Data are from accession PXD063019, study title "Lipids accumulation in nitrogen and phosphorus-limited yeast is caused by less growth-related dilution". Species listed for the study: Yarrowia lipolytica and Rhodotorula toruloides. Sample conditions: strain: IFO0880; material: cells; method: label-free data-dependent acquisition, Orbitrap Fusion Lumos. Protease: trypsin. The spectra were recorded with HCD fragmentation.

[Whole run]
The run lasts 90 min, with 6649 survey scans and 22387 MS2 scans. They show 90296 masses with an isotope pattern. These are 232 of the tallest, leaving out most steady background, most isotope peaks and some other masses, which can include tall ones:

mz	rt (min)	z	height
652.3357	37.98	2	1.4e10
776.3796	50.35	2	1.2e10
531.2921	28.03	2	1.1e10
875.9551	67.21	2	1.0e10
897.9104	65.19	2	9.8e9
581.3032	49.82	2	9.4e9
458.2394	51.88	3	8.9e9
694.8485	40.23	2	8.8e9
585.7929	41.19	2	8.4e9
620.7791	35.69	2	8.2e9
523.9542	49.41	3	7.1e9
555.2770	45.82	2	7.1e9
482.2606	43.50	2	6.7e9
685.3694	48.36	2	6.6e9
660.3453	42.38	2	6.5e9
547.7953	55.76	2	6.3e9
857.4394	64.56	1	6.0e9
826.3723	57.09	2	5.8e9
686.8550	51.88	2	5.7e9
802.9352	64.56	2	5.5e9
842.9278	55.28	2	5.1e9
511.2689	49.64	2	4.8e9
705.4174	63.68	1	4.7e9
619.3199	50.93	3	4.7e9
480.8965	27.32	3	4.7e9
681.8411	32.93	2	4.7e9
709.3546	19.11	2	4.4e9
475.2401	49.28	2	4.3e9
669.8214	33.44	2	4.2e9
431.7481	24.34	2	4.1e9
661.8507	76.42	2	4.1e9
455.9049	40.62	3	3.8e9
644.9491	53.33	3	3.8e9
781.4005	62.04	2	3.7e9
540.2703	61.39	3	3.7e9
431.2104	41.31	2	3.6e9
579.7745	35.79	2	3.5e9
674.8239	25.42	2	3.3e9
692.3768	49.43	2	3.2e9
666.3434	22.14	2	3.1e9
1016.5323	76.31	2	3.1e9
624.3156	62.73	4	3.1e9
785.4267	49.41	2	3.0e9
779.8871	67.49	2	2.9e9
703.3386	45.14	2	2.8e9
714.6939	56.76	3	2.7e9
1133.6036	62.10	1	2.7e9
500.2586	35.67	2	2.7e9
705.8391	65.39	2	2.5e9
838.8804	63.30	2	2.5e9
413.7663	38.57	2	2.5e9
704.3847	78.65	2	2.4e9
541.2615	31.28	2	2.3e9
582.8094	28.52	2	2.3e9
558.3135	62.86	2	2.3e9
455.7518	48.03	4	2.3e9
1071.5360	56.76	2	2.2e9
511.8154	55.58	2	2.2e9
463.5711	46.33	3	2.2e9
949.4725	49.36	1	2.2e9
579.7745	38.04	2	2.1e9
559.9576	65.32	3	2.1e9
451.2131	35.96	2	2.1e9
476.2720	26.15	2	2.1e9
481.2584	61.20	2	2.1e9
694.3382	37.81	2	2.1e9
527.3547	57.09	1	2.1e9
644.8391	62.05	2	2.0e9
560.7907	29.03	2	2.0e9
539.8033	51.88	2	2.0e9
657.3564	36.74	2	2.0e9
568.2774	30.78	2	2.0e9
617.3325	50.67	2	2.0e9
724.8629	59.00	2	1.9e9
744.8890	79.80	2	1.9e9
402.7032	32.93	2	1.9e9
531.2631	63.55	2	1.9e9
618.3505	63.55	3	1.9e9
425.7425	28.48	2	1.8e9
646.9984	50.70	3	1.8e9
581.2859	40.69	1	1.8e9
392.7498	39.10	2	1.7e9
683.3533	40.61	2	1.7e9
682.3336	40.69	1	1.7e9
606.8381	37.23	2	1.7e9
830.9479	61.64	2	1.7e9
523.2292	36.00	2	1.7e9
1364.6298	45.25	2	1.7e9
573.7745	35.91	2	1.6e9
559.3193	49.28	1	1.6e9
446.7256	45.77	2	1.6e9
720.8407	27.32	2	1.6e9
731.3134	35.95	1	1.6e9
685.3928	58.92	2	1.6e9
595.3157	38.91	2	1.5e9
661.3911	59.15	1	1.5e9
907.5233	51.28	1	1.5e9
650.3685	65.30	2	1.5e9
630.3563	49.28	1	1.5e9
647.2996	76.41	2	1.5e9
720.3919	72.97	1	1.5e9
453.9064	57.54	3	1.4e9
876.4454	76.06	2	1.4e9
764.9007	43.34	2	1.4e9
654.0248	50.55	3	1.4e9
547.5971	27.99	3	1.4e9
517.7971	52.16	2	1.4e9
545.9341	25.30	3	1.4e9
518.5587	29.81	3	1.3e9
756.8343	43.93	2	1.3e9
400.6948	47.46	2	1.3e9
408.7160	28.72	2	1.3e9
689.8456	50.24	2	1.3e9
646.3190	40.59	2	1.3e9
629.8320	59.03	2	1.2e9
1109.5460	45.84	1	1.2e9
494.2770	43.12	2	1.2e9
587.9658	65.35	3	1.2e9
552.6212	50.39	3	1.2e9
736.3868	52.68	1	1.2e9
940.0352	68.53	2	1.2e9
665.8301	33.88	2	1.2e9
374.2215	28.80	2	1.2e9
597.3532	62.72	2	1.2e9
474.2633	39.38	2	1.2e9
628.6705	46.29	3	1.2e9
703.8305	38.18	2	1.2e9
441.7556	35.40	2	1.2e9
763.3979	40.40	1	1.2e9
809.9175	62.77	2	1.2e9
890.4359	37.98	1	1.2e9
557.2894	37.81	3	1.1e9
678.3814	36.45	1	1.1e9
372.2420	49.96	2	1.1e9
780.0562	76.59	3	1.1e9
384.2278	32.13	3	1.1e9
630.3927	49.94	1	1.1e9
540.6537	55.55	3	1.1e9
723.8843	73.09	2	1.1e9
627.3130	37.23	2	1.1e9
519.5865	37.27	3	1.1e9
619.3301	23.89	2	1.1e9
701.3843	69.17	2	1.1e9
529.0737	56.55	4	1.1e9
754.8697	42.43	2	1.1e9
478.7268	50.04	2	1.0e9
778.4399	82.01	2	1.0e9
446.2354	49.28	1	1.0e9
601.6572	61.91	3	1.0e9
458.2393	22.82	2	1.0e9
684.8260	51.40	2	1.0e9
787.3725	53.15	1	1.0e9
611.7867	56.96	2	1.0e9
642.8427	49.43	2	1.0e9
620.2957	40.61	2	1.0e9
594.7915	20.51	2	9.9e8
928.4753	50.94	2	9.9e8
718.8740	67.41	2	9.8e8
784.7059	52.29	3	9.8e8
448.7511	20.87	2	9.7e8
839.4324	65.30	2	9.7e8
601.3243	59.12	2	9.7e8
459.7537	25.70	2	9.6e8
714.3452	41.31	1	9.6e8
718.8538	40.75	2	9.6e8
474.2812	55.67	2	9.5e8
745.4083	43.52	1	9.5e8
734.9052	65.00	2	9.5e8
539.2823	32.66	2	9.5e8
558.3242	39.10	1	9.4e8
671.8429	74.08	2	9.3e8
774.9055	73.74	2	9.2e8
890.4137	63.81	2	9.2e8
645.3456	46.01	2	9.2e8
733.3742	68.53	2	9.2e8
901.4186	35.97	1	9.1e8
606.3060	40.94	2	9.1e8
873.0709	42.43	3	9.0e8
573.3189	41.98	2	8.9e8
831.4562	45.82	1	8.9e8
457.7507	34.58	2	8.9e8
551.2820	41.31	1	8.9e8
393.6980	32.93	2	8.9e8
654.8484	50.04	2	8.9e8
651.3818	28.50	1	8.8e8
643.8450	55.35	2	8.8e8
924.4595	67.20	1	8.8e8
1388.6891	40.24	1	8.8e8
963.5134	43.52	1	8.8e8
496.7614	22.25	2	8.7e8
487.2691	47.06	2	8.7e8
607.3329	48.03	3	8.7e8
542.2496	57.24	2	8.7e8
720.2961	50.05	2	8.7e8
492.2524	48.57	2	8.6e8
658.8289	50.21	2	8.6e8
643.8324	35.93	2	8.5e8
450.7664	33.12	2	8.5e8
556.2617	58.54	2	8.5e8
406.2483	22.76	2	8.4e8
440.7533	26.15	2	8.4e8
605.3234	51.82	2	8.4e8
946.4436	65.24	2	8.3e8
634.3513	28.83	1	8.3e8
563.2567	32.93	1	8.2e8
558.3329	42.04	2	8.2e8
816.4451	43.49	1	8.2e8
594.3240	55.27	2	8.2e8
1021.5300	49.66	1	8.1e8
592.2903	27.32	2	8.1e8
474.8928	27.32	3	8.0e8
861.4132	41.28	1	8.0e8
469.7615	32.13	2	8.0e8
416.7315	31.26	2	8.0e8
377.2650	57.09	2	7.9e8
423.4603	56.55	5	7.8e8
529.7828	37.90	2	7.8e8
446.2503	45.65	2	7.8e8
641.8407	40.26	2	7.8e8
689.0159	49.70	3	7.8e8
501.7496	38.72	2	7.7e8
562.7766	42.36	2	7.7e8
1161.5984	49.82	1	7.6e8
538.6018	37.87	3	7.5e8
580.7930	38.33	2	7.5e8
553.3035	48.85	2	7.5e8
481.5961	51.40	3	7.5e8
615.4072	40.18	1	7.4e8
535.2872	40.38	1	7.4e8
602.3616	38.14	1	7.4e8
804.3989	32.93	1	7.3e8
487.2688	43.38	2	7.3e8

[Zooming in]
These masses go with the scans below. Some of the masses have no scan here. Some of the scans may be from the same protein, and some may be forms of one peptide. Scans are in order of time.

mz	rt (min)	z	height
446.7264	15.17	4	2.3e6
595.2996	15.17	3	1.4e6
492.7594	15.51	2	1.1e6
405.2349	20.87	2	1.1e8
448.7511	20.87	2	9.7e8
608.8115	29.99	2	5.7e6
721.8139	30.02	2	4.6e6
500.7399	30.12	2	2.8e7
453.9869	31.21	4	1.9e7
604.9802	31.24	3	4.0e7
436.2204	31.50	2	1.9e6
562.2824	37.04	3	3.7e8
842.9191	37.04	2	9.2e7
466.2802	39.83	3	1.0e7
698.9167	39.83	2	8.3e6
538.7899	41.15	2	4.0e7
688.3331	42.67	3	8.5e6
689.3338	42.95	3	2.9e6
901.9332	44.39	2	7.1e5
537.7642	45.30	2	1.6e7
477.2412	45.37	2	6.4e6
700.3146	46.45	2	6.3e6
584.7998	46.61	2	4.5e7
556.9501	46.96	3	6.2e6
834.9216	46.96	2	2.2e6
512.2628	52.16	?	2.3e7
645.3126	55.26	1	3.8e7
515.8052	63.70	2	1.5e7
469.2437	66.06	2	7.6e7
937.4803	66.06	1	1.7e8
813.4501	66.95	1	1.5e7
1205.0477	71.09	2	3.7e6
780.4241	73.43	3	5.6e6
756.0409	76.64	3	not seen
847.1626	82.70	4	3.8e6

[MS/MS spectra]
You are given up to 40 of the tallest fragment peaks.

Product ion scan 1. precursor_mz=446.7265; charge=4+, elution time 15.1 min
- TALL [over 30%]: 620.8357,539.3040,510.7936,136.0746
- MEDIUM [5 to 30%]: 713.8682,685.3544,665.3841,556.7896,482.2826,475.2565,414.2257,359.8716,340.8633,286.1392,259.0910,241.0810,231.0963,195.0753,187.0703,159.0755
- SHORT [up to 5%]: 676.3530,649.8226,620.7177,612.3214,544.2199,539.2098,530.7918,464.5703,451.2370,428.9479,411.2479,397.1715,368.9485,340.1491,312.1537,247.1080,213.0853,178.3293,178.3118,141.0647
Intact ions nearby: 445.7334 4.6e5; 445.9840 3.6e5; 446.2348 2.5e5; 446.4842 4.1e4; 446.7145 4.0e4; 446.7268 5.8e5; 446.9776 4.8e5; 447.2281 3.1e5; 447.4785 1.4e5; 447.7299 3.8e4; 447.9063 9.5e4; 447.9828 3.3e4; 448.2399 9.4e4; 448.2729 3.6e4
Best match: EEVGEYGGAARPAGHRK (confident)
Protein: BY PROTMAP: gi|342320550|gb|EGU12490.1| Serine/threonine protein phosphatase PP2A-associated protein [Rhodotorula glutinis ATCC 204091] (FGENESH: predicted gene_7.88, A0A0K3CGX7)
Ions assigned: 665.3841 y6+; 411.2479 y7++; 482.2826 y9++; 510.7936 y10++; 340.8633 y10+++; 539.3040 y11++; 359.8716 y11+++; 620.8357 y12++; 414.2257 y12+++; 685.3544 y13++; 713.8682 y14++; 259.0910 b2+; 544.2199 b5+; 530.7918 y11-NH3++; 612.3214 y12-NH3++; 676.3530 y13-H2O++; 241.0810 b2-H2O+; 340.1491 b3-H2O+; 397.1715 b4-H2O+; 231.0963 a2+; 159.0755 internal-GE-CO; 187.0703 internal-GE; 286.1392 internal-EVG; 136.0746 Y immonium

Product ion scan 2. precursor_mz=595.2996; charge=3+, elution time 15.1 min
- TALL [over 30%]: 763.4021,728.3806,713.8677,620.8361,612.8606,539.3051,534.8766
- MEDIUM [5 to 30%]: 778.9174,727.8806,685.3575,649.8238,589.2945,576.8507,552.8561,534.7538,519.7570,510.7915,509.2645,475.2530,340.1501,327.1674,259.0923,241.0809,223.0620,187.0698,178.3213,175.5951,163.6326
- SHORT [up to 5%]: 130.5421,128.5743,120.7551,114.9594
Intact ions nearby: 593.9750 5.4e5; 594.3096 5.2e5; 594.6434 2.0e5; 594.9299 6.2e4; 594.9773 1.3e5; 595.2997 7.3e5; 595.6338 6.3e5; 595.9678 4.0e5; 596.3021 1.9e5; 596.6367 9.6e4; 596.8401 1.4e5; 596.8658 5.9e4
Same neutral mass as scan 1, in a different charge state and at about the same time. The peaks in common include that scan's b2+, y10++, y11++, y12++, y13++ and y14++.
Best match: EEVGEYGGAARPAGHRK (fairly confident)
Protein: BY PROTMAP: gi|342320550|gb|EGU12490.1| Serine/threonine protein phosphatase PP2A-associated protein [Rhodotorula glutinis ATCC 204091] (FGENESH: predicted gene_7.88, A0A0K3CGX7)
Ions assigned: 510.7915 y10++; 539.3051 y11++; 620.8361 y12++; 685.3575 y13++; 713.8677 y14++; 763.4021 y15++; 259.0923 b2+; 241.0809 b2-H2O+; 340.1501 b3-H2O+; 589.2945 precursor-H2O+++; 187.0698 internal-GE

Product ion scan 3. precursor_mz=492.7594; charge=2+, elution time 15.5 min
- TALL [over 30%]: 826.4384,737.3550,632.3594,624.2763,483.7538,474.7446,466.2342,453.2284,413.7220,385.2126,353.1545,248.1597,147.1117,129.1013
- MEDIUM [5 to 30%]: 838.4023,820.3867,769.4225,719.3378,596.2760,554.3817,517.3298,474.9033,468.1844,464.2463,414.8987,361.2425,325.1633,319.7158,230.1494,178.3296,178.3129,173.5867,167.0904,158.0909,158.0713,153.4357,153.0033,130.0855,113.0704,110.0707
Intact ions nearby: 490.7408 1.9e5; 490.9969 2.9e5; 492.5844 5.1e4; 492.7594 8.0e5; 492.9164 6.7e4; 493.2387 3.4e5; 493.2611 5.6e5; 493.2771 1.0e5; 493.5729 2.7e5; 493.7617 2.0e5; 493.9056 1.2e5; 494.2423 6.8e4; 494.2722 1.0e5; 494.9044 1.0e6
Best match: GTGHN(+0.98)GVLTK (confident)
Protein: Pyruvate dehydrogenase X component (Rt10032_c24g6707, A0A511KQN4)
Ions assigned: 147.1117 y1+; 248.1597 y2+; 361.2425 y3+; 517.3298 y5+; 632.3594 y6+; 769.4225 y7+; 385.2126 y7++; 826.4384 y8+; 413.7220 y8++; 464.2463 y9++; 353.1545 b4+; 468.1844 b5+; 624.2763 b7+; 737.3550 b8+; 838.4023 b9+; 129.1013 y1-H2O+; 130.0855 y1-NH3+; 230.1494 y2-H2O+; 719.3378 b8-H2O+; 820.3867 b9-H2O+; 325.1633 a4+; 596.2760 a7+; 483.7538 precursor-H2O++; 110.0707 H immonium

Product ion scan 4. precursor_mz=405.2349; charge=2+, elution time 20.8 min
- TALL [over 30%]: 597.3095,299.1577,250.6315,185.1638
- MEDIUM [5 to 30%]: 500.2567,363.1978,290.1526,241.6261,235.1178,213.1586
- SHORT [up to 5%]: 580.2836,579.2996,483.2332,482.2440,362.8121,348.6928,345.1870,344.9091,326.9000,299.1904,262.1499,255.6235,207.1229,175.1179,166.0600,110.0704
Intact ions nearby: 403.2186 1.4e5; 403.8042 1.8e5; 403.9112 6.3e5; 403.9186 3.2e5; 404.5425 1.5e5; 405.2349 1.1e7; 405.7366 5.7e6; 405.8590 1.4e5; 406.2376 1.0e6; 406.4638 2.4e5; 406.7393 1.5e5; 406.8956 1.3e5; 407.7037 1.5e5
Best match: LVPHTSR (confident)
Protein: BY PROTMAP: gi|342319576|gb|EGU11523.1| 60S ribosomal protein L3 [Rhodotorula glutinis ATCC 204091] (FGENESH: predicted gene_6.36, A0A0K3CE84)
Ions assigned: 175.1179 y1+; 262.1499 y2+; 363.1978 y3+; 500.2567 y4+; 250.6315 y4++; 597.3095 y5+; 299.1577 y5++; 348.6928 y6++; 213.1586 b2+; 345.1870 y3-H2O+; 482.2440 y4-H2O+; 483.2332 y4-NH3+; 241.6261 y4-H2O++; 579.2996 y5-H2O+; 580.2836 y5-NH3+; 290.1526 y5-H2O++; 185.1638 a2+; 207.1229 internal-PH-CO; 235.1178 internal-PH; 110.0704 H immonium

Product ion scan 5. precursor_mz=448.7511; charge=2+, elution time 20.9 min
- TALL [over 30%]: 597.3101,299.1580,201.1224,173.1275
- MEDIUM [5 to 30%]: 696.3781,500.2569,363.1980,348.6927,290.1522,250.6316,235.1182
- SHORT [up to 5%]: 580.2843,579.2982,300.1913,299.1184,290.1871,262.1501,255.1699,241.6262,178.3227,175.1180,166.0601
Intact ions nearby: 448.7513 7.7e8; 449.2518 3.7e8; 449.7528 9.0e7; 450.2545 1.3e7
Against scan 4, this peptide measures about 87.03 Da heavier. The two peak together, so the shorter may have broken off the longer in the ion source. The peaks in common include that scan's y1+, y2+, y3+, y4+, y4++, y5+, y5++ and y6++. Moved by the same mass: that scan's b2+ to 300.1913 (b3+ here).
Best match: SLVPHTSR (confident)
Protein: BY PROTMAP: gi|342319576|gb|EGU11523.1| 60S ribosomal protein L3 [Rhodotorula glutinis ATCC 204091] (FGENESH: predicted gene_6.36, A0A0K3CE84)
Ions assigned: 175.1180 y1+; 262.1501 y2+; 363.1980 y3+; 500.2569 y4+; 250.6316 y4++; 597.3101 y5+; 299.1580 y5++; 696.3781 y6+; 348.6927 y6++; 201.1224 b2+; 300.1913 b3+; 241.6262 y4-H2O++; 579.2982 y5-H2O+; 580.2843 y5-NH3+; 290.1522 y5-H2O++; 173.1275 a2+; 235.1182 internal-PH

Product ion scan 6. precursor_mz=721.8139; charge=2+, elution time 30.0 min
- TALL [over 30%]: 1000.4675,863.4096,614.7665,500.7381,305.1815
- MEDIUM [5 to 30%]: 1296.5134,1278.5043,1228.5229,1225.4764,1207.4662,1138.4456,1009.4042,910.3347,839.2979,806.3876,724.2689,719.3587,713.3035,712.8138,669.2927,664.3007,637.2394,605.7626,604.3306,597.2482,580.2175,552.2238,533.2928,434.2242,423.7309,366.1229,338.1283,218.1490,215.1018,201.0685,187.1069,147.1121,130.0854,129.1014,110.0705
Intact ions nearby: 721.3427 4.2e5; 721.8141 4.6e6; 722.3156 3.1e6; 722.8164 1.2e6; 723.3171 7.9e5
Best match: none found

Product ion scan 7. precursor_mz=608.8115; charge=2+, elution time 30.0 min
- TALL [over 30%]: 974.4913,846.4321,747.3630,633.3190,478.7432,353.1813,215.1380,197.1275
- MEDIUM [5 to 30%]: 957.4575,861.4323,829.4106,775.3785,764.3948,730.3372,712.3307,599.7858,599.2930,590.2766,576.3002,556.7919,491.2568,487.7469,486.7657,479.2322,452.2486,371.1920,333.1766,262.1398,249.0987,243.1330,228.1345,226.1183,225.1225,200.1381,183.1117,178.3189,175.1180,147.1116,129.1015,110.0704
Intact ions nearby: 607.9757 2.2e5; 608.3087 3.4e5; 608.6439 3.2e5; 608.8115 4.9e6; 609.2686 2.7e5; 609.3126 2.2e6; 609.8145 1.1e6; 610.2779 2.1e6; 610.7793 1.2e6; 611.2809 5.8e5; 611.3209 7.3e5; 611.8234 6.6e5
Best match: EIQVNGGSVADK (confident)
Protein: BY PROTMAP: gi|342319576|gb|EGU11523.1| 60S ribosomal protein L3 [Rhodotorula glutinis ATCC 204091] (FGENESH: predicted gene_6.36, A0A0K3CE84)
Ions assigned: 147.1116 y1+; 262.1398 y2+; 333.1766 y3+; 576.3002 y6+; 633.3190 y7+; 747.3630 y8+; 846.4321 y9+; 974.4913 y10+; 487.7469 y10++; 243.1330 b2+; 371.1920 b3+; 129.1015 y1-H2O+; 730.3372 y8-NH3+; 829.4106 y9-NH3+; 957.4575 y10-NH3+; 478.7432 y10-H2O++; 479.2322 y10-NH3++; 225.1225 b2-H2O+; 353.1813 b3-H2O+; 452.2486 b4-H2O+; 215.1380 a2+; 200.1381 internal-QV-CO; 228.1345 internal-QV

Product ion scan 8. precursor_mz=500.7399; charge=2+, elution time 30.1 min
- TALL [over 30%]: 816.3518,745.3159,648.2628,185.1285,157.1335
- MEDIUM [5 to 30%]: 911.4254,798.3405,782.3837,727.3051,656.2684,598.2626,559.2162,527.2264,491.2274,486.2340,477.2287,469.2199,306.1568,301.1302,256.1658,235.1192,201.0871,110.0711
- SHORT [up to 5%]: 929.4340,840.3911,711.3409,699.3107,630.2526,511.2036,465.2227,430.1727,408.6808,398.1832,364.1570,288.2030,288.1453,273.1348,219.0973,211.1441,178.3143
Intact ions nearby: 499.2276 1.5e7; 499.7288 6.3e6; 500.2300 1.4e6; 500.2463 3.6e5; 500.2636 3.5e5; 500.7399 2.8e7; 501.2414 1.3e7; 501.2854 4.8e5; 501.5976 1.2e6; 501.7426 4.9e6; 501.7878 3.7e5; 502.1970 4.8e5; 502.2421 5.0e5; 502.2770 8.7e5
Best match: ALAPHYEEA (confident)
Protein: Protein disulfide-isomerase (FGENESH: predicted gene_13.52, A0A0K3CT26)
Ions assigned: 219.0973 y2+; 511.2036 y4+; 648.2628 y5+; 745.3159 y6+; 816.3518 y7+; 408.6808 y7++; 929.4340 y8+; 465.2227 y8++; 185.1285 b2+; 256.1658 b3+; 782.3837 b7+; 911.4254 b8+; 201.0871 y2-H2O+; 630.2526 y5-H2O+; 727.3051 y6-H2O+; 364.1570 y6-H2O++; 798.3405 y7-H2O+; 157.1335 a2+; 235.1192 internal-PH; 273.1348 internal-HY-CO; 301.1302 internal-HY; 306.1568 internal-APH; 398.1832 internal-PHY; 430.1727 internal-HYE; 469.2199 internal-APHY; 527.2264 internal-PHYE; 559.2162 internal-HYEE; 656.2684 internal-PHYEE; 110.0711 H immonium

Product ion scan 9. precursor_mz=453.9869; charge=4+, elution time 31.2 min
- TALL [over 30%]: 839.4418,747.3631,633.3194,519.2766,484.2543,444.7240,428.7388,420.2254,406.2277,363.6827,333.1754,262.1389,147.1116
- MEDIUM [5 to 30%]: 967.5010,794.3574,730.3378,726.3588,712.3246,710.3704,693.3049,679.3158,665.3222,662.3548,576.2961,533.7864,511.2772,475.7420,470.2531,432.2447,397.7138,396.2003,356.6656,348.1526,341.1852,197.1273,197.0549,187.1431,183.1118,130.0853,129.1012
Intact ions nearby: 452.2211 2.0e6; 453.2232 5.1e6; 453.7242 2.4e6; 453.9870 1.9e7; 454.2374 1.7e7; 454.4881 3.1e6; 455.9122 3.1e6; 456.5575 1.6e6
Against scan 7, the neutral mass is about 596.31 Da heavier. The peaks in common include scan 7's y1+, y2+, y3+, y6+, y7+ and y8+. Moved by the same mass: scan 7's b2+ to 839.4418 (b7+ here), b3+ to 967.5010 (b8+ here).
Best match: KAHLM(+15.99)EIQVNGGSVADK (confident)
Protein: BY PROTMAP: gi|342319576|gb|EGU11523.1| 60S ribosomal protein L3 [Rhodotorula glutinis ATCC 204091] (FGENESH: predicted gene_6.36, A0A0K3CE84)
Ions assigned: 147.1116 y1+; 262.1389 y2+; 333.1754 y3+; 432.2447 y4+; 519.2766 y5+; 576.2961 y6+; 633.3194 y7+; 747.3631 y8+; 726.3588 b6+; 363.6827 b6++; 839.4418 b7+; 420.2254 b7++; 967.5010 b8+; 484.2543 b8++; 533.7864 b9++; 129.1012 y1-H2O+; 130.0853 y1-NH3+; 730.3378 y8-NH3+; 183.1118 b2-NH3+; 475.7420 b8-NH3++

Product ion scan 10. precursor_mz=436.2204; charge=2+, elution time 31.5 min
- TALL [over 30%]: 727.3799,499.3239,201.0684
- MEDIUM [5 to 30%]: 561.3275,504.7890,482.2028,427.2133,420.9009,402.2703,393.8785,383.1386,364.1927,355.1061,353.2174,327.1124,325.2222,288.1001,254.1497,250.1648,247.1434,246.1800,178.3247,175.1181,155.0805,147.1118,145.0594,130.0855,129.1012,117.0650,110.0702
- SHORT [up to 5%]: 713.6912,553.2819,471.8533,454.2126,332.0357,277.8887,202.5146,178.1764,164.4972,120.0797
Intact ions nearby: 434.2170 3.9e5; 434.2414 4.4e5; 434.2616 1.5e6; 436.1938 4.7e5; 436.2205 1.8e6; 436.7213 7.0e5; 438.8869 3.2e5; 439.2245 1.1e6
Best match: GSC(+125.05)PGVVK (confident)
Protein: BY PROTMAP: gi|342319576|gb|EGU11523.1| 60S ribosomal protein L3 [Rhodotorula glutinis ATCC 204091] (FGENESH: predicted gene_6.36, A0A0K3CE84)
Ions assigned: 147.1118 y1+; 246.1800 y2+; 402.2703 y4+; 499.3239 y5+; 250.1648 y5++; 727.3799 y6+; 364.1927 y6++; 145.0594 b2+; 129.1012 y1-H2O+; 130.0855 y1-NH3+; 355.1061 b3-H2O+; 117.0650 a2+; 427.2133 precursor-H2O++; 155.0805 internal-PG; 254.1497 internal-PGV; 353.2174 internal-PGVV; 383.1386 internal-C(+125.05)PG; 482.2028 internal-C(+125.05)PGV

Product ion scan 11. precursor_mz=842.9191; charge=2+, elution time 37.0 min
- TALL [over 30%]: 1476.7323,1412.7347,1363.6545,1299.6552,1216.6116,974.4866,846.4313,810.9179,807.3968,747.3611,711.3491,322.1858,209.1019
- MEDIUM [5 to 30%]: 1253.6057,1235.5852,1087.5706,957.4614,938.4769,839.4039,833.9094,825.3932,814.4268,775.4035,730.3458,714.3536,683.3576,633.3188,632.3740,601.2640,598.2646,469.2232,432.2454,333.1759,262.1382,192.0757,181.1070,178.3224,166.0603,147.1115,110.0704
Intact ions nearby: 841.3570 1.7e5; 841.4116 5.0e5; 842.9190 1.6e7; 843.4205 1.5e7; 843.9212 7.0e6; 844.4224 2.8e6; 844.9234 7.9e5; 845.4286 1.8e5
Relative to scan 9, this peptide measures about 128.09 Da lighter. The peaks in common include that scan's y1+, y2+, y3+, y4+, y7+ and y8+. Shifted by that mass: that scan's b6+ to 598.2646 (b5+ here), b7+ to 711.3491 (b6+ here), b8+ to 839.4039 (b7+ here).
Best match: AHLM(+15.99)EIQVNGGSVADK (confident)
Protein: BY PROTMAP: gi|342319576|gb|EGU11523.1| 60S ribosomal protein L3 [Rhodotorula glutinis ATCC 204091] (FGENESH: predicted gene_6.36, A0A0K3CE84)
Ions assigned: 147.1115 y1+; 262.1382 y2+; 333.1759 y3+; 432.2454 y4+; 633.3188 y7+; 747.3611 y8+; 846.4313 y9+; 974.4866 y10+; 1087.5706 y11+; 1216.6116 y12+; 1363.6545 y13+; 1476.7323 y14+; 807.3968 y15++; 209.1019 b2+; 322.1858 b3+; 469.2232 b4+; 598.2646 b5+; 711.3491 b6+; 839.4039 b7+; 938.4769 b8+; 1253.6057 b12+; 957.4614 y10-NH3+; 1299.6552 y13-CH4SO+; 1412.7347 y14-CH4SO+; 775.4035 y15-CH4SO++; 1235.5852 b12-H2O+; 181.1070 a2+; 683.3576 a6+; 810.9179 precursor-CH4SO++; 833.9094 precursor-H2O++; 110.0704 H immonium

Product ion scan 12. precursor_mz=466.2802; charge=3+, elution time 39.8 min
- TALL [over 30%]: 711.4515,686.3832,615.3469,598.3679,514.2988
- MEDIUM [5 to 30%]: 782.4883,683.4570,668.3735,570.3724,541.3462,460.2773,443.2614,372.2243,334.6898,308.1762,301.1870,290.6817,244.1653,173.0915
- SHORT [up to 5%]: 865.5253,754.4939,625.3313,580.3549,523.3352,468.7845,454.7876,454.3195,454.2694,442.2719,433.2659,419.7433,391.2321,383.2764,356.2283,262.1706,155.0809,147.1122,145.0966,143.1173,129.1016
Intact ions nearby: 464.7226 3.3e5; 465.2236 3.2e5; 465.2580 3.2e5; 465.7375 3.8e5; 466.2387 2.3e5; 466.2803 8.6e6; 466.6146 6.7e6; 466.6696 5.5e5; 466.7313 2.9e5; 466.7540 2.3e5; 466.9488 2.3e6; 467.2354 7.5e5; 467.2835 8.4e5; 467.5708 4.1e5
Best match: RIIASGLATAAAGPK (confident)
Protein: Pyruvate dehydrogenase X component (Rt10032_c24g6707, A0A511KQN4)
Ions assigned: 147.1122 y1+; 244.1653 y2+; 301.1870 y3+; 372.2243 y4+; 443.2614 y5+; 514.2988 y6+; 615.3469 y7+; 308.1762 y7++; 686.3832 y8+; 383.2764 b3+; 541.3462 b5+; 598.3679 b6+; 711.4515 b7+; 356.2283 b7++; 782.4883 b8+; 442.2719 b9++; 129.1016 y1-H2O+; 668.3735 y8-H2O+; 334.6898 y8-H2O++; 391.2321 y9-H2O++; 419.7433 y10-H2O++; 523.3352 b5-H2O+; 262.1706 b5-H2O++; 580.3549 b6-H2O+; 290.6817 b6-H2O++; 865.5253 b9-H2O+; 433.2659 b9-H2O++; 468.7845 b10-H2O++; 570.3724 a6+; 683.4570 a7+; 754.4939 a8+; 460.2773 precursor-H2O+++; 145.0966 internal-AT-CO; 155.0809 internal-GP; 173.0915 internal-AT

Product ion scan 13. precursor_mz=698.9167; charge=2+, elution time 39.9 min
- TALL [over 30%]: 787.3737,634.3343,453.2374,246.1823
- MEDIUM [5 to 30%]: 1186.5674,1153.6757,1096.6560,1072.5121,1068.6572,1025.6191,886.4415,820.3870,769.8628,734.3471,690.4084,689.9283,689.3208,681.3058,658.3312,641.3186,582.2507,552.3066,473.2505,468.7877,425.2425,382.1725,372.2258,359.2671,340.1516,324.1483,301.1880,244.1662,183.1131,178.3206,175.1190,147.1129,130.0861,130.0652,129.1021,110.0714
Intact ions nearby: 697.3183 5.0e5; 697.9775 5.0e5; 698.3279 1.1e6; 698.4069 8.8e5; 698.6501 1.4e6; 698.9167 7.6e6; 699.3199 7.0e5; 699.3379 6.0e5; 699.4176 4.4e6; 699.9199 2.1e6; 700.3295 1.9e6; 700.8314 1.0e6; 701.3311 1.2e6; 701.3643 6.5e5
The same neutral mass as scan 12, in a different charge state and at about the same time. Recurring here: that scan's y1+, y2+, y3+ and y4+.
Best match: RIIASGLATAAAGPK (fairly confident)
Protein: Pyruvate dehydrogenase X component (Rt10032_c24g6707, A0A511KQN4)
Ions assigned: 147.1129 y1+; 244.1662 y2+; 301.1880 y3+; 372.2258 y4+; 1025.6191 b11+; 1096.6560 b12+; 1153.6757 b13+; 129.1021 y1-H2O+; 130.0861 y1-NH3+; 468.7877 b10-H2O++; 1068.6572 a12+; 690.4084 precursor-NH3++

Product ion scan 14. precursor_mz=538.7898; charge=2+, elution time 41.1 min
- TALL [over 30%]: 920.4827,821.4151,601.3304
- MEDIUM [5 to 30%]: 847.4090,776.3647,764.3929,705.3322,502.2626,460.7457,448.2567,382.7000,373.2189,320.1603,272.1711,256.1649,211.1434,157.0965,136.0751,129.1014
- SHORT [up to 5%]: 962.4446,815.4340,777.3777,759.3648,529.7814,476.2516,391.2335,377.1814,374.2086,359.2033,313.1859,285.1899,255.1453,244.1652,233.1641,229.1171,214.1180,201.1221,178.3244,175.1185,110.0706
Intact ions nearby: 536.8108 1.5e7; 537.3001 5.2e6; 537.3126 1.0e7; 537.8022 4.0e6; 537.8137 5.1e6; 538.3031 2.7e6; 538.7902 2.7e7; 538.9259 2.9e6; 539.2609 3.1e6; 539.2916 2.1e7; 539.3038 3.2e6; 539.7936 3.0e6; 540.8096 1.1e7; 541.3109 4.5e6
Best match: GVVGYVETPR (confident)
Protein: BY PROTMAP: gi|342319576|gb|EGU11523.1| 60S ribosomal protein L3 [Rhodotorula glutinis ATCC 204091] (FGENESH: predicted gene_6.36, A0A0K3CE84)
Ions assigned: 175.1185 y1+; 272.1711 y2+; 373.2189 y3+; 502.2626 y4+; 601.3304 y5+; 764.3929 y6+; 382.7000 y6++; 821.4151 y7+; 920.4827 y8+; 460.7457 y8++; 157.0965 b2+; 256.1649 b3+; 313.1859 b4+; 476.2516 b5+; 255.1453 y2-NH3+; 129.1014 a2+; 285.1899 a4+; 448.2567 a5+; 529.7814 precursor-H2O++; 201.1221 internal-VE-CO; 229.1171 internal-VE; 320.1603 internal-VGY; 136.0751 Y immonium

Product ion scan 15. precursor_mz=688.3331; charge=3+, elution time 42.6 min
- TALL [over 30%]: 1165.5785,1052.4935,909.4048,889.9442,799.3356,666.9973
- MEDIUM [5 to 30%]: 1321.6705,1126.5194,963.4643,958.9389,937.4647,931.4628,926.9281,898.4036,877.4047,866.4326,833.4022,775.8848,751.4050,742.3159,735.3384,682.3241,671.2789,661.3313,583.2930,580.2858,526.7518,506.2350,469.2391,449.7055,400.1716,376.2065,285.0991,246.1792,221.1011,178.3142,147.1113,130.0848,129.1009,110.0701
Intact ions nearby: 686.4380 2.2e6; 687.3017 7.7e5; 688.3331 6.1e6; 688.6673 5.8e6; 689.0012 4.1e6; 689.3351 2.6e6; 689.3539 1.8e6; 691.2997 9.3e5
Best match: HM(+15.99)IDTGAGVIDADYRGEVK (confident)
Protein: Deoxyuridine 5'-triphosphate nucleotidohydrolase (FGENESH: predicted gene_1.30, A0A0K3C3K0)
Ions assigned: 147.1113 y1+; 246.1792 y2+; 751.4050 y6+; 376.2065 y6++; 866.4326 y7+; 937.4647 y8+; 469.2391 y8++; 1052.4935 y9+; 526.7518 y9++; 1165.5785 y10+; 583.2930 y10++; 1321.6705 y12+; 661.3313 y12++; 775.8848 y15++; 833.4022 y16++; 889.9442 y17++; 963.4643 y18++; 285.0991 b2+; 671.2789 b6+; 742.3159 b7+; 799.3356 b8+; 400.1716 b8++; 898.4036 b9+; 449.7055 b9++; 1126.5194 b11+; 909.4048 b17++; 958.9389 b18++; 129.1009 y1-H2O+; 130.0848 y1-NH3+; 931.4628 y18-CH4SO++; 221.1011 b2-CH4SO+; 735.3384 b8-CH4SO+; 666.9973 precursor-CH4SO+++; 682.3241 precursor-H2O+++; 506.2350 internal-ADYR; 110.0701 H immonium

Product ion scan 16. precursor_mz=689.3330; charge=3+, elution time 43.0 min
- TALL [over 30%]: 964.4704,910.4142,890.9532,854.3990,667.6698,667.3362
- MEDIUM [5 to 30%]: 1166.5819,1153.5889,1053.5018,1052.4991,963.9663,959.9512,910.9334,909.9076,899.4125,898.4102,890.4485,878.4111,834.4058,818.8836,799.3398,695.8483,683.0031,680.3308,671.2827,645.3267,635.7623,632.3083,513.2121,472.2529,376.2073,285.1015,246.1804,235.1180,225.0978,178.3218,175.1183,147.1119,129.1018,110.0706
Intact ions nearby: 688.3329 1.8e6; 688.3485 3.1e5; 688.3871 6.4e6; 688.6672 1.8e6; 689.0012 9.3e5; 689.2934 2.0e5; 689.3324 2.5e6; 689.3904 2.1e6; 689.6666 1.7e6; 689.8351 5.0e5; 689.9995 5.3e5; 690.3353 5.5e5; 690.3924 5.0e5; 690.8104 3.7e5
Best match: HM(+15.99)IDTGAGVIDADYRGEVK isolated at M+3 (leaning); else H(+15.99)MIDTGAGVIDADYRGEVK isolated at M+3 (doubtful)
These differ only in where the modification sits.
Protein: Deoxyuridine 5'-triphosphate nucleotidohydrolase (FGENESH: predicted gene_1.30, A0A0K3C3K0)
Ions assigned for the leading candidate: 147.1119 y1+; 246.1804 y2+; 376.2073 y6++; 1052.4991 y9+; 285.1015 b2+; 513.2121 b4+; 671.2827 b6+; 799.3398 b8+; 898.4102 b9+; 129.1018 y1-H2O+; 834.4058 b9-CH4SO+; 110.0706 H immonium; 899.4125 b9+ isotope; 1053.5018 y9+ isotope

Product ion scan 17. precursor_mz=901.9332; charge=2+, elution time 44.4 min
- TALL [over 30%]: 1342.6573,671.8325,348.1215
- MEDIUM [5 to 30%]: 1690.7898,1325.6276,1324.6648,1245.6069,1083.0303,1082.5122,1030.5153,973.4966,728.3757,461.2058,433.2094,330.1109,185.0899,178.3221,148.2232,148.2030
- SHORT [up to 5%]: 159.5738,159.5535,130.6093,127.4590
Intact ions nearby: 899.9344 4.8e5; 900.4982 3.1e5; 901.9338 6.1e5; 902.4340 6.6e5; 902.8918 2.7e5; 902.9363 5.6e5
Best match: MSEIPSQGPGTAAGLSGDK (fairly confident)
Protein: BY PROTMAP: gi|342320550|gb|EGU12490.1| Serine/threonine protein phosphatase PP2A-associated protein [Rhodotorula glutinis ATCC 204091] (FGENESH: predicted gene_7.88, A0A0K3CGX7)
Ions assigned: 973.4966 y11+; 1030.5153 y12+; 1245.6069 y14+; 1342.6573 y15+; 671.8325 y15++; 728.3757 y16++; 348.1215 b3+; 461.2058 b4+; 1325.6276 y15-NH3+; 330.1109 b3-H2O+; 433.2094 a4+; 185.0899 internal-PS

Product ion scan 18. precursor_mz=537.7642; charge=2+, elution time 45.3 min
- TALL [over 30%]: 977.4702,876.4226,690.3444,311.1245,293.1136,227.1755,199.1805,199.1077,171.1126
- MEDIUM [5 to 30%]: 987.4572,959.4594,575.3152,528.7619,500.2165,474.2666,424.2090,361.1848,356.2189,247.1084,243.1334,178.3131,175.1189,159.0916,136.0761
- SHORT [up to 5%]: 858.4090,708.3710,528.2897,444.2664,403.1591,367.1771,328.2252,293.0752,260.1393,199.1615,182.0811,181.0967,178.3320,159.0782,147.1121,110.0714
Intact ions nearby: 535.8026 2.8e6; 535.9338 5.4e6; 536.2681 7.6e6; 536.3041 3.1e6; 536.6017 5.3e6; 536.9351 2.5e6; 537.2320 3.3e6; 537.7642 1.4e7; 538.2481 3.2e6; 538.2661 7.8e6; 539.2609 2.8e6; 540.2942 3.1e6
Best match: PTWDTLGER (confident)
Protein: Protein disulfide-isomerase (FGENESH: predicted gene_13.52, A0A0K3CT26)
Ions assigned: 175.1189 y1+; 361.1848 y3+; 474.2666 y4+; 575.3152 y5+; 690.3444 y6+; 876.4226 y7+; 977.4702 y8+; 199.1077 b2+; 500.2165 b4+; 858.4090 y7-H2O+; 959.4594 y8-H2O+; 181.0967 b2-H2O+; 367.1771 b3-H2O+; 171.1126 a2+; 528.7619 precursor-H2O++; 403.1591 internal-TWD; 159.0916 W immonium

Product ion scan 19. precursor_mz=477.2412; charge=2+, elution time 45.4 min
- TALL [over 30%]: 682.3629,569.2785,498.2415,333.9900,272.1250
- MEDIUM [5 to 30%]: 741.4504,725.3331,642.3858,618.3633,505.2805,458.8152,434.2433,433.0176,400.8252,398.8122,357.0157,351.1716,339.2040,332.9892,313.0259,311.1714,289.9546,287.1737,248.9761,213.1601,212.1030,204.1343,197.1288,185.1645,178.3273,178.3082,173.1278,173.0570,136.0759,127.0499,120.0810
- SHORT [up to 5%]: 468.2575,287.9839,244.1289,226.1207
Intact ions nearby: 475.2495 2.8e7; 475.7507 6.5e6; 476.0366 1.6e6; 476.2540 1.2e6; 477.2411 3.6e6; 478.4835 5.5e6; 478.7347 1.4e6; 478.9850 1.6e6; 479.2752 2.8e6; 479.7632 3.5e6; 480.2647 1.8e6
Best match: GDVLAFM(+15.99)GK (confident)
Protein: Pyruvate dehydrogenase X component (Rt10032_c24g6707, A0A511KQN4)
Ions assigned: 204.1343 y2+; 351.1716 y3+; 498.2415 y4+; 569.2785 y5+; 682.3629 y6+; 173.0570 b2+; 272.1250 b3+; 287.1737 y3-CH4SO+; 434.2433 y4-CH4SO+; 505.2805 y5-CH4SO+; 618.3633 y6-CH4SO+; 244.1289 a3+; 185.1645 internal-VL-CO; 213.1601 internal-VL; 120.0810 F immonium

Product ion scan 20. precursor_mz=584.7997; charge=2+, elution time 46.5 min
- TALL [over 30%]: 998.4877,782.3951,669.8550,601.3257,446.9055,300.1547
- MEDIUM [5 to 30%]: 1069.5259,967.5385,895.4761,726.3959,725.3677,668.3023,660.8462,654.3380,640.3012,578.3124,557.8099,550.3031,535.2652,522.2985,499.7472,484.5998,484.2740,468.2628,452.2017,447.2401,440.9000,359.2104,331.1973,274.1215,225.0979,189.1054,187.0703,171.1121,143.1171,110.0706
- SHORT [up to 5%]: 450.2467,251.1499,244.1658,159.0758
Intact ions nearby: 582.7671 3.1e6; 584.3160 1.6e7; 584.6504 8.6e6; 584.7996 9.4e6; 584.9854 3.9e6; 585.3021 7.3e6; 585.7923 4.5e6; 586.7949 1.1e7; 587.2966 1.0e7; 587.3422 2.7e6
Best match: VACIGAWHPSK (confident)
Protein: BY PROTMAP: gi|342319576|gb|EGU11523.1| 60S ribosomal protein L3 [Rhodotorula glutinis ATCC 204091] (FGENESH: predicted gene_6.36, A0A0K3CE84)
Ions assigned: 331.1973 y3+; 654.3380 y5+; 725.3677 y6+; 782.3951 y7+; 895.4761 y8+; 998.4877 y9+; 499.7472 y9++; 1069.5259 y10+; 535.2652 y10++; 171.1121 b2+; 274.1215 b3+; 450.2467 y4-H2O+; 143.1171 a2+; 452.2017 internal-GAWH; 110.0706 H immonium

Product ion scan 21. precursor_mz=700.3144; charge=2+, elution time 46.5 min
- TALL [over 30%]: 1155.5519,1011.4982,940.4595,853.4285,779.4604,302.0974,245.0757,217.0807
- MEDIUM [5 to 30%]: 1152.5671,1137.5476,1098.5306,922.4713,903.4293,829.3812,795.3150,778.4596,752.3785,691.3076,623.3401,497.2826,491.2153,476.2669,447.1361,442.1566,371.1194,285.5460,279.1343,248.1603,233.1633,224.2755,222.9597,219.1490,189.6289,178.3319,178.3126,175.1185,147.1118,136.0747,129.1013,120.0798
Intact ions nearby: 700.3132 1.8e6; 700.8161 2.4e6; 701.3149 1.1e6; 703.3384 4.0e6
Best match: DEGSASTEFDITK (confident)
Protein: BY PROTMAP: gi|342319576|gb|EGU11523.1| 60S ribosomal protein L3 [Rhodotorula glutinis ATCC 204091] (FGENESH: predicted gene_6.36, A0A0K3CE84)
Ions assigned: 147.1118 y1+; 248.1603 y2+; 476.2669 y4+; 623.3401 y5+; 752.3785 y6+; 853.4285 y7+; 940.4595 y8+; 1011.4982 y9+; 1098.5306 y10+; 1155.5519 y11+; 245.0757 b2+; 302.0974 b3+; 129.1013 y1-H2O+; 1137.5476 y11-H2O+; 371.1194 b4-H2O+; 442.1566 b5-H2O+; 217.0807 a2+; 691.3076 precursor-H2O++; 120.0798 F immonium

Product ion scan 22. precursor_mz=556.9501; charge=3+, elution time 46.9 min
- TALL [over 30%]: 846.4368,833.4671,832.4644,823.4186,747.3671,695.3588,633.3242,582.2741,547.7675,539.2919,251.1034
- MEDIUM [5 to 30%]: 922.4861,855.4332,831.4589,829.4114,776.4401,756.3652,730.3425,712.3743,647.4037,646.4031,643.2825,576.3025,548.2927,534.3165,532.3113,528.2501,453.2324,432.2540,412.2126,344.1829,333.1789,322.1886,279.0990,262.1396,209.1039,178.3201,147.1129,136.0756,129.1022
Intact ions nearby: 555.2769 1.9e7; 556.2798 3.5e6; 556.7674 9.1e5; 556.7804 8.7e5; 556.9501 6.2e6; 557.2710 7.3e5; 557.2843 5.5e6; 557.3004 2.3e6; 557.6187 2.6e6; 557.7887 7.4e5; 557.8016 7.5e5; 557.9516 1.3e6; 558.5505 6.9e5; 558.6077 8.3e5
Against scan 11, this peptide measures about 16.00 Da lighter. Recurring here: that scan's b2+, b3+, y1+, y2+, y3+, y7+, y8+ and y9+. Moved by the same mass: that scan's b4+ to 453.2324, b5+ to 582.2741, b6+ to 695.3588, b7+ to 823.4186, b8+ to 922.4861.
Best match: AHLMEIQVNGGSVADK (confident)
Protein: BY PROTMAP: gi|342319576|gb|EGU11523.1| 60S ribosomal protein L3 [Rhodotorula glutinis ATCC 204091] (FGENESH: predicted gene_6.36, A0A0K3CE84)
Ions assigned: 147.1129 y1+; 262.1396 y2+; 333.1789 y3+; 576.3025 y6+; 633.3242 y7+; 747.3671 y8+; 846.4368 y9+; 209.1039 b2+; 322.1886 b3+; 453.2324 b4+; 582.2741 b5+; 695.3588 b6+; 823.4186 b7+; 412.2126 b7++; 922.4861 b8+; 129.1022 y1-H2O+; 730.3425 y8-NH3+; 829.4114 y9-NH3+

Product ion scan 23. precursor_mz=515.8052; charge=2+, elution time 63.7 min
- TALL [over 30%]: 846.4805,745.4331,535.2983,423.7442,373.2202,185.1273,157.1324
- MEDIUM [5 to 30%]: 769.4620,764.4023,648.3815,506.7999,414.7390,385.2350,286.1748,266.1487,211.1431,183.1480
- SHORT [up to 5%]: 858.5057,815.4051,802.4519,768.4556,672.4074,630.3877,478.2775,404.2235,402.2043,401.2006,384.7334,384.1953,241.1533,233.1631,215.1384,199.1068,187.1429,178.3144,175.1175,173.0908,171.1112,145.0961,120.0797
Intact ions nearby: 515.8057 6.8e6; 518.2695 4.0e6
Best match: AITPLGGFVR (confident)
Protein: BY PROTMAP: gi|342319576|gb|EGU11523.1| 60S ribosomal protein L3 [Rhodotorula glutinis ATCC 204091] (FGENESH: predicted gene_6.36, A0A0K3CE84)
Ions assigned: 175.1175 y1+; 478.2775 y4+; 535.2983 y5+; 648.3815 y6+; 745.4331 y7+; 373.2202 y7++; 846.4805 y8+; 423.7442 y8++; 185.1273 b2+; 286.1748 b3+; 404.2235 y3-NH3+; 414.7390 y8-H2O++; 157.1324 a2+; 506.7999 precursor-H2O++; 171.1112 internal-LG; 183.1480 internal-PL-CO; 187.1429 internal-IT-CO; 199.1068 internal-TP; 211.1431 internal-PL; 215.1384 internal-IT; 120.0797 F immonium

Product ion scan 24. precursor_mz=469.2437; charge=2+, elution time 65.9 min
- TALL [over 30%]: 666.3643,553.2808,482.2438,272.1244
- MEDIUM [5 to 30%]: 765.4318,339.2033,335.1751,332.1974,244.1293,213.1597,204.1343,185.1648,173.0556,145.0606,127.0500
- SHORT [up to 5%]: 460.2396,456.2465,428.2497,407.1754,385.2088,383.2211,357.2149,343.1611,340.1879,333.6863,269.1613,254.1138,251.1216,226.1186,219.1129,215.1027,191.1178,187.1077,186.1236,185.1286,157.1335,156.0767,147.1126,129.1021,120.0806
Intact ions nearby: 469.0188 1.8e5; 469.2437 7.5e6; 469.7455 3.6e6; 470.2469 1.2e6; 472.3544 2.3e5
Against scan 19, this peptide measures about 16.00 Da lighter. Shared peaks include scan 19's b2+, b3+ and y2+. Moved by the same mass: scan 19's y3+ to 335.1751, y4+ to 482.2438, y5+ to 553.2808, y6+ to 666.3643.
Best match: GDVLAFMGK (confident)
Protein: Pyruvate dehydrogenase X component (Rt10032_c24g6707, A0A511KQN4)
Ions assigned: 147.1126 y1+; 204.1343 y2+; 335.1751 y3+; 482.2438 y4+; 553.2808 y5+; 666.3643 y6+; 333.6863 y6++; 765.4318 y7+; 383.2211 y7++; 173.0556 b2+; 272.1244 b3+; 385.2088 b4+; 456.2465 b5+; 129.1021 y1-H2O+; 186.1236 y2-H2O+; 187.1077 y2-NH3+; 254.1138 b3-H2O+; 145.0606 a2+; 244.1293 a3+; 357.2149 a4+; 428.2497 a5+; 460.2396 precursor-H2O++; 157.1335 internal-LA-CO; 185.1286 internal-LA; 185.1648 internal-VL-CO; 191.1178 internal-AF-CO; 213.1597 internal-VL; 215.1027 internal-DV; 219.1129 internal-AF; 332.1974 internal-LAF; 407.1754 internal-AFMG; 120.0806 F immonium

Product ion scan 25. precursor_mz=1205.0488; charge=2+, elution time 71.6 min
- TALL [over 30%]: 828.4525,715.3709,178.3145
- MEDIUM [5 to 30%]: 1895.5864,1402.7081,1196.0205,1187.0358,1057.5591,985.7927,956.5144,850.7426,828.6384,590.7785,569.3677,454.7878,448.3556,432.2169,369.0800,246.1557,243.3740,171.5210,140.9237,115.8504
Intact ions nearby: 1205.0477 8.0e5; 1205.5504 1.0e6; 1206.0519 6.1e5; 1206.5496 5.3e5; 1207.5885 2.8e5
Best match: no confident match

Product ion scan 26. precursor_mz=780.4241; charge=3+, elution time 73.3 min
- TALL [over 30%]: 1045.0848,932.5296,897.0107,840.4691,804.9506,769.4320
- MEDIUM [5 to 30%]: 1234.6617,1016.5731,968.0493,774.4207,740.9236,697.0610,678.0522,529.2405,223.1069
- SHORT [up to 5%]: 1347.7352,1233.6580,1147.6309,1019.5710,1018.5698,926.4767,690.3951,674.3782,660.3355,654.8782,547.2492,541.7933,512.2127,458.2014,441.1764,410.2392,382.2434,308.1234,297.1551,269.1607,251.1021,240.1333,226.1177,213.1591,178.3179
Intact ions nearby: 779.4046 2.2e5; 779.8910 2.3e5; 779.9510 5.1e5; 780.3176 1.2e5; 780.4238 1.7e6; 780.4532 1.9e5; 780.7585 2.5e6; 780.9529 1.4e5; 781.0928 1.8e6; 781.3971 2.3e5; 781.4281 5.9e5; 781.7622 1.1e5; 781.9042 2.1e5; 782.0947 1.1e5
Best match: SYGPAAIAAGTAILRPLGQNGAGGR (confident)
Protein: BY PROTMAP: gi|342320550|gb|EGU12490.1| Serine/threonine protein phosphatase PP2A-associated protein [Rhodotorula glutinis ATCC 204091] (FGENESH: predicted gene_7.88, A0A0K3CGX7)
Ions assigned: 926.4767 y10+; 541.7933 y11++; 654.8782 y13++; 690.3951 y14++; 740.9236 y15++; 769.4320 y16++; 804.9506 y17++; 840.4691 y18++; 897.0107 y19++; 932.5296 y20++; 968.0493 y21++; 1016.5731 y22++; 678.0522 y22+++; 1045.0848 y23++; 697.0610 y23+++; 251.1021 b2+; 308.1234 b3+; 547.2492 b6+; 660.3355 b7+; 458.2014 b5-H2O+; 529.2405 b6-H2O+; 223.1069 a2+; 774.4207 precursor-H2O+++; 226.1177 internal-GPA; 240.1333 internal-PAA; 297.1551 internal-GPAA

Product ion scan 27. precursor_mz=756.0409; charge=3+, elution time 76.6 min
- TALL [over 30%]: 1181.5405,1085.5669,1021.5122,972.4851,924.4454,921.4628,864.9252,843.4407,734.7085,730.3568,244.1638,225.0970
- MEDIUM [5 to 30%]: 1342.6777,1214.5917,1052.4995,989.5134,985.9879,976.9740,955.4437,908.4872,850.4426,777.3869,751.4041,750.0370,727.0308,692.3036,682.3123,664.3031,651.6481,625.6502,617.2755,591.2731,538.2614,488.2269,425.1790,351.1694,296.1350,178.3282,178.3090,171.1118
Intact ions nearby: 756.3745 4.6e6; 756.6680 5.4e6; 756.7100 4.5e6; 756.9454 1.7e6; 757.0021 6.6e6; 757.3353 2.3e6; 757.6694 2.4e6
Best match: SHAELGSIEQEIEILEHGM(+15.99)K (confident)
Protein: BY PROTMAP: gi|342320550|gb|EGU12490.1| Serine/threonine protein phosphatase PP2A-associated protein [Rhodotorula glutinis ATCC 204091] (FGENESH: predicted gene_7.88, A0A0K3CGX7)
Ions assigned: 351.1694 y3+; 488.2269 y4+; 617.2755 y5+; 730.3568 y6+; 843.4407 y7+; 972.4851 y8+; 1085.5669 y9+; 1214.5917 y10+; 1342.6777 y11+; 864.9252 y15++; 921.4628 y16++; 985.9879 y17++; 1021.5122 y18++; 727.0308 y19+++; 225.0970 b2+; 296.1350 b3+; 425.1790 b4+; 538.2614 b5+; 682.3123 b7+; 924.4454 b9+; 1052.4995 b10+; 1181.5405 b11+; 591.2731 b11++; 908.4872 y8-CH4SO+; 955.4437 y8-NH3+; 976.9740 y17-H2O++; 989.5134 y18-CH4SO++; 664.3031 b7-H2O+; 777.3869 b8-H2O+; 734.7085 precursor-CH4SO+++; 750.0370 precursor-H2O+++; 171.1118 internal-LG

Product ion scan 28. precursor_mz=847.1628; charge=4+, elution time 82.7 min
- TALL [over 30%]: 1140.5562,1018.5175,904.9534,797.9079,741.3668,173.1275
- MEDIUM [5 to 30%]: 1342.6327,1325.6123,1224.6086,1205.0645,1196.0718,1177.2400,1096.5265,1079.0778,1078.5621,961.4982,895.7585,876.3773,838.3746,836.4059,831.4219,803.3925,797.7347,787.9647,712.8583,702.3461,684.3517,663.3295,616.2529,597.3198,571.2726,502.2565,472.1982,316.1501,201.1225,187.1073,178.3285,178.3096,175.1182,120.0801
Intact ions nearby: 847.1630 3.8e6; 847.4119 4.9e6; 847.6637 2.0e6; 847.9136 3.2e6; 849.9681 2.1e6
Best match: TVDVSSIFEQDENIDVIGVTQGHGFEGVTHR (confident)
Protein: BY PROTMAP: gi|342319576|gb|EGU11523.1| 60S ribosomal protein L3 [Rhodotorula glutinis ATCC 204091] (FGENESH: predicted gene_6.36, A0A0K3CE84)
Ions assigned: 175.1182 y1+; 1096.5265 y10+; 663.3295 y12++; 712.8583 y13++; 741.3668 y14++; 797.9079 y15++; 904.9534 y17++; 961.4982 y18++; 1018.5175 y19++; 1140.5562 y21++; 803.3925 y22+++; 1342.6327 y24++; 201.1225 b2+; 316.1501 b3+; 502.2565 b5+; 1196.0718 y22-NH3++; 571.2726 b6-H2O+; 684.3517 b7-H2O+; 831.4219 b8-H2O+; 173.1275 a2+; 187.1073 internal-VS; 120.0801 F immonium

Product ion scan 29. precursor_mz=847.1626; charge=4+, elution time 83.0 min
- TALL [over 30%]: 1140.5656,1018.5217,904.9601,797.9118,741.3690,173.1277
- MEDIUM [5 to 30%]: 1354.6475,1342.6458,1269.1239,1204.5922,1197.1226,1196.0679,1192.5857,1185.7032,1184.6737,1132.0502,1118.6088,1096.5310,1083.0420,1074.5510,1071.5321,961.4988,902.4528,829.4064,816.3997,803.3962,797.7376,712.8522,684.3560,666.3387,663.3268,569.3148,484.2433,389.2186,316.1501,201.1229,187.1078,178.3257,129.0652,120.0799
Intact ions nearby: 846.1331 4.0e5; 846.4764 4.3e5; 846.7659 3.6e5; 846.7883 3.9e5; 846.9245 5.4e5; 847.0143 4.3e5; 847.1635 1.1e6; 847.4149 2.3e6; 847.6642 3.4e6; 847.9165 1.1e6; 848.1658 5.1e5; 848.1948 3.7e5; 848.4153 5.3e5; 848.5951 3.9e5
The same precursor as scan 28 and at about the same time. The peaks in common include that scan's y14++, y15++, y17++, y18++, y19++, y21++, y22+++ and y24++.
Best match: TVDVSSIFEQDENIDVIGVTQGHGFEGVTHR (confident)
Protein: BY PROTMAP: gi|342319576|gb|EGU11523.1| 60S ribosomal protein L3 [Rhodotorula glutinis ATCC 204091] (FGENESH: predicted gene_6.36, A0A0K3CE84)
Ions assigned: 569.3148 y5+; 902.4528 y8+; 1096.5310 y10+; 663.3268 y12++; 712.8522 y13++; 741.3690 y14++; 797.9118 y15++; 904.9601 y17++; 961.4988 y18++; 1018.5217 y19++; 1083.0420 y20++; 1140.5656 y21++; 1204.5922 y22++; 803.3962 y22+++; 1269.1239 y23++; 1342.6458 y24++; 201.1229 b2+; 316.1501 b3+; 1132.0502 y21-NH3++; 1196.0679 y22-NH3++; 484.2433 b5-H2O+; 684.3560 b7-H2O+; 173.1277 a2+; 187.1078 internal-VS; 120.0799 F immonium

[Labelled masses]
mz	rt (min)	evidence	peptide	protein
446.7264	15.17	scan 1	EEVGEYGGAARPAGHRK	BY PROTMAP: gi|342320550|gb|EGU12490.1| Serine/threonine protein phosphatase PP2A-associated protein [Rhodotorula glutinis ATCC 204091] (A0A0K3CGX7)
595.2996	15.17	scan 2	EEVGEYGGAARPAGHRK	BY PROTMAP: gi|342320550|gb|EGU12490.1| Serine/threonine protein phosphatase PP2A-associated protein [Rhodotorula glutinis ATCC 204091] (A0A0K3CGX7)
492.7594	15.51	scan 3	GTGHN(+0.98)GVLTK	Pyruvate dehydrogenase X component (A0A511KQN4)
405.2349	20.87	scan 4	LVPHTSR	BY PROTMAP: gi|342319576|gb|EGU11523.1| 60S ribosomal protein L3 [Rhodotorula glutinis ATCC 204091] (A0A0K3CE84)
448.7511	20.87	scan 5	SLVPHTSR	BY PROTMAP: gi|342319576|gb|EGU11523.1| 60S ribosomal protein L3 [Rhodotorula glutinis ATCC 204091] (A0A0K3CE84)
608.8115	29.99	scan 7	EIQVNGGSVADK	BY PROTMAP: gi|342319576|gb|EGU11523.1| 60S ribosomal protein L3 [Rhodotorula glutinis ATCC 204091] (A0A0K3CE84)
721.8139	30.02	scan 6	unknown	-
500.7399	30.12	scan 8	ALAPHYEEA	Protein disulfide-isomerase (A0A0K3CT26)
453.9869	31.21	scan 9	KAHLM(+15.99)EIQVNGGSVADK	BY PROTMAP: gi|342319576|gb|EGU11523.1| 60S ribosomal protein L3 [Rhodotorula glutinis ATCC 204091] (A0A0K3CE84)
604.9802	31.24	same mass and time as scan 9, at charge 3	KAHLM(+15.99)EIQVNGGSVADK	BY PROTMAP: gi|342319576|gb|EGU11523.1| 60S ribosomal protein L3 [Rhodotorula glutinis ATCC 204091] (A0A0K3CE84)
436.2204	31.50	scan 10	GSC(+125.05)PGVVK	BY PROTMAP: gi|342319576|gb|EGU11523.1| 60S ribosomal protein L3 [Rhodotorula glutinis ATCC 204091] (A0A0K3CE84)
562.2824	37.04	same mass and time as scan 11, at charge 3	AHLM(+15.99)EIQVNGGSVADK	BY PROTMAP: gi|342319576|gb|EGU11523.1| 60S ribosomal protein L3 [Rhodotorula glutinis ATCC 204091] (A0A0K3CE84)
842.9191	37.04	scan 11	AHLM(+15.99)EIQVNGGSVADK	BY PROTMAP: gi|342319576|gb|EGU11523.1| 60S ribosomal protein L3 [Rhodotorula glutinis ATCC 204091] (A0A0K3CE84)
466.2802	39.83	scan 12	RIIASGLATAAAGPK	Pyruvate dehydrogenase X component (A0A511KQN4)
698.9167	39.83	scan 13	RIIASGLATAAAGPK	Pyruvate dehydrogenase X component (A0A511KQN4)
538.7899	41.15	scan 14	GVVGYVETPR	BY PROTMAP: gi|342319576|gb|EGU11523.1| 60S ribosomal protein L3 [Rhodotorula glutinis ATCC 204091] (A0A0K3CE84)
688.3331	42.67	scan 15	HM(+15.99)IDTGAGVIDADYRGEVK	Deoxyuridine 5'-triphosphate nucleotidohydrolase (A0A0K3C3K0)
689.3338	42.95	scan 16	HM(+15.99)IDTGAGVIDADYRGEVK isolated at M+3 (site uncertain)	Deoxyuridine 5'-triphosphate nucleotidohydrolase (A0A0K3C3K0)
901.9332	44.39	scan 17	MSEIPSQGPGTAAGLSGDK	BY PROTMAP: gi|342320550|gb|EGU12490.1| Serine/threonine protein phosphatase PP2A-associated protein [Rhodotorula glutinis ATCC 204091] (A0A0K3CGX7)
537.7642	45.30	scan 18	PTWDTLGER	Protein disulfide-isomerase (A0A0K3CT26)
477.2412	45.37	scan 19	GDVLAFM(+15.99)GK	Pyruvate dehydrogenase X component (A0A511KQN4)
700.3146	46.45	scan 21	DEGSASTEFDITK	BY PROTMAP: gi|342319576|gb|EGU11523.1| 60S ribosomal protein L3 [Rhodotorula glutinis ATCC 204091] (A0A0K3CE84)
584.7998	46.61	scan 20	VACIGAWHPSK	BY PROTMAP: gi|342319576|gb|EGU11523.1| 60S ribosomal protein L3 [Rhodotorula glutinis ATCC 204091] (A0A0K3CE84)
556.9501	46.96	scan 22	AHLMEIQVNGGSVADK	BY PROTMAP: gi|342319576|gb|EGU11523.1| 60S ribosomal protein L3 [Rhodotorula glutinis ATCC 204091] (A0A0K3CE84)
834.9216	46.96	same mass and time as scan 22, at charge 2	AHLMEIQVNGGSVADK	BY PROTMAP: gi|342319576|gb|EGU11523.1| 60S ribosomal protein L3 [Rhodotorula glutinis ATCC 204091] (A0A0K3CE84)
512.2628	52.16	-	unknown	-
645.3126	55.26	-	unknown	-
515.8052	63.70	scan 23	AITPLGGFVR	BY PROTMAP: gi|342319576|gb|EGU11523.1| 60S ribosomal protein L3 [Rhodotorula glutinis ATCC 204091] (A0A0K3CE84)
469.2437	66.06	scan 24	GDVLAFMGK	Pyruvate dehydrogenase X component (A0A511KQN4)
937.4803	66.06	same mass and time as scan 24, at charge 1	GDVLAFMGK	Pyruvate dehydrogenase X component (A0A511KQN4)
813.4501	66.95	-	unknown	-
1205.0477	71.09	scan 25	unknown	-
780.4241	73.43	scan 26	SYGPAAIAAGTAILRPLGQNGAGGR	BY PROTMAP: gi|342320550|gb|EGU12490.1| Serine/threonine protein phosphatase PP2A-associated protein [Rhodotorula glutinis ATCC 204091] (A0A0K3CGX7)
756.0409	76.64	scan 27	SHAELGSIEQEIEILEHGM(+15.99)K	BY PROTMAP: gi|342320550|gb|EGU12490.1| Serine/threonine protein phosphatase PP2A-associated protein [Rhodotorula glutinis ATCC 204091] (A0A0K3CGX7)
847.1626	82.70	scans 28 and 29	TVDVSSIFEQDENIDVIGVTQGHGFEGVTHR	BY PROTMAP: gi|342319576|gb|EGU11523.1| 60S ribosomal protein L3 [Rhodotorula glutinis ATCC 204091] (A0A0K3CE84)

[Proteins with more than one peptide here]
- Scans 1, 2, 17, 26 and 27: 4 peptides of BY PROTMAP: gi|342320550|gb|EGU12490.1| Serine/threonine protein phosphatase PP2A-associated protein [Rhodotorula glutinis ATCC 204091] (FGENESH: predicted gene_7.88, A0A0K3CGX7). These scans cover residues 228-266, 616-640 and 758-774 of its 795 residues.
- Scans 3, 12, 13, 19 and 24: 3 peptides of Pyruvate dehydrogenase X component (Rt10032_c24g6707, A0A511KQN4). These scans cover residues 196-214 and 258-272 of its 325 residues.
- Scans 4, 5, 7, 9, 10, 11, 14, 20, 21, 22, 23, 28 and 29: 11 peptides of BY PROTMAP: gi|342319576|gb|EGU11523.1| 60S ribosomal protein L3 [Rhodotorula glutinis ATCC 204091] (FGENESH: predicted gene_6.36, A0A0K3CE84). These scans cover residues 137-146, 226-242, 253-283, 300-310, 341-353, 355-364, 377-384 and 392-399 of its 439 residues.
- Scans 8 and 18: 2 peptides of Protein disulfide-isomerase (FGENESH: predicted gene_13.52, A0A0K3CT26). These scans cover residues 106-114 and 443-451 of its 795 residues.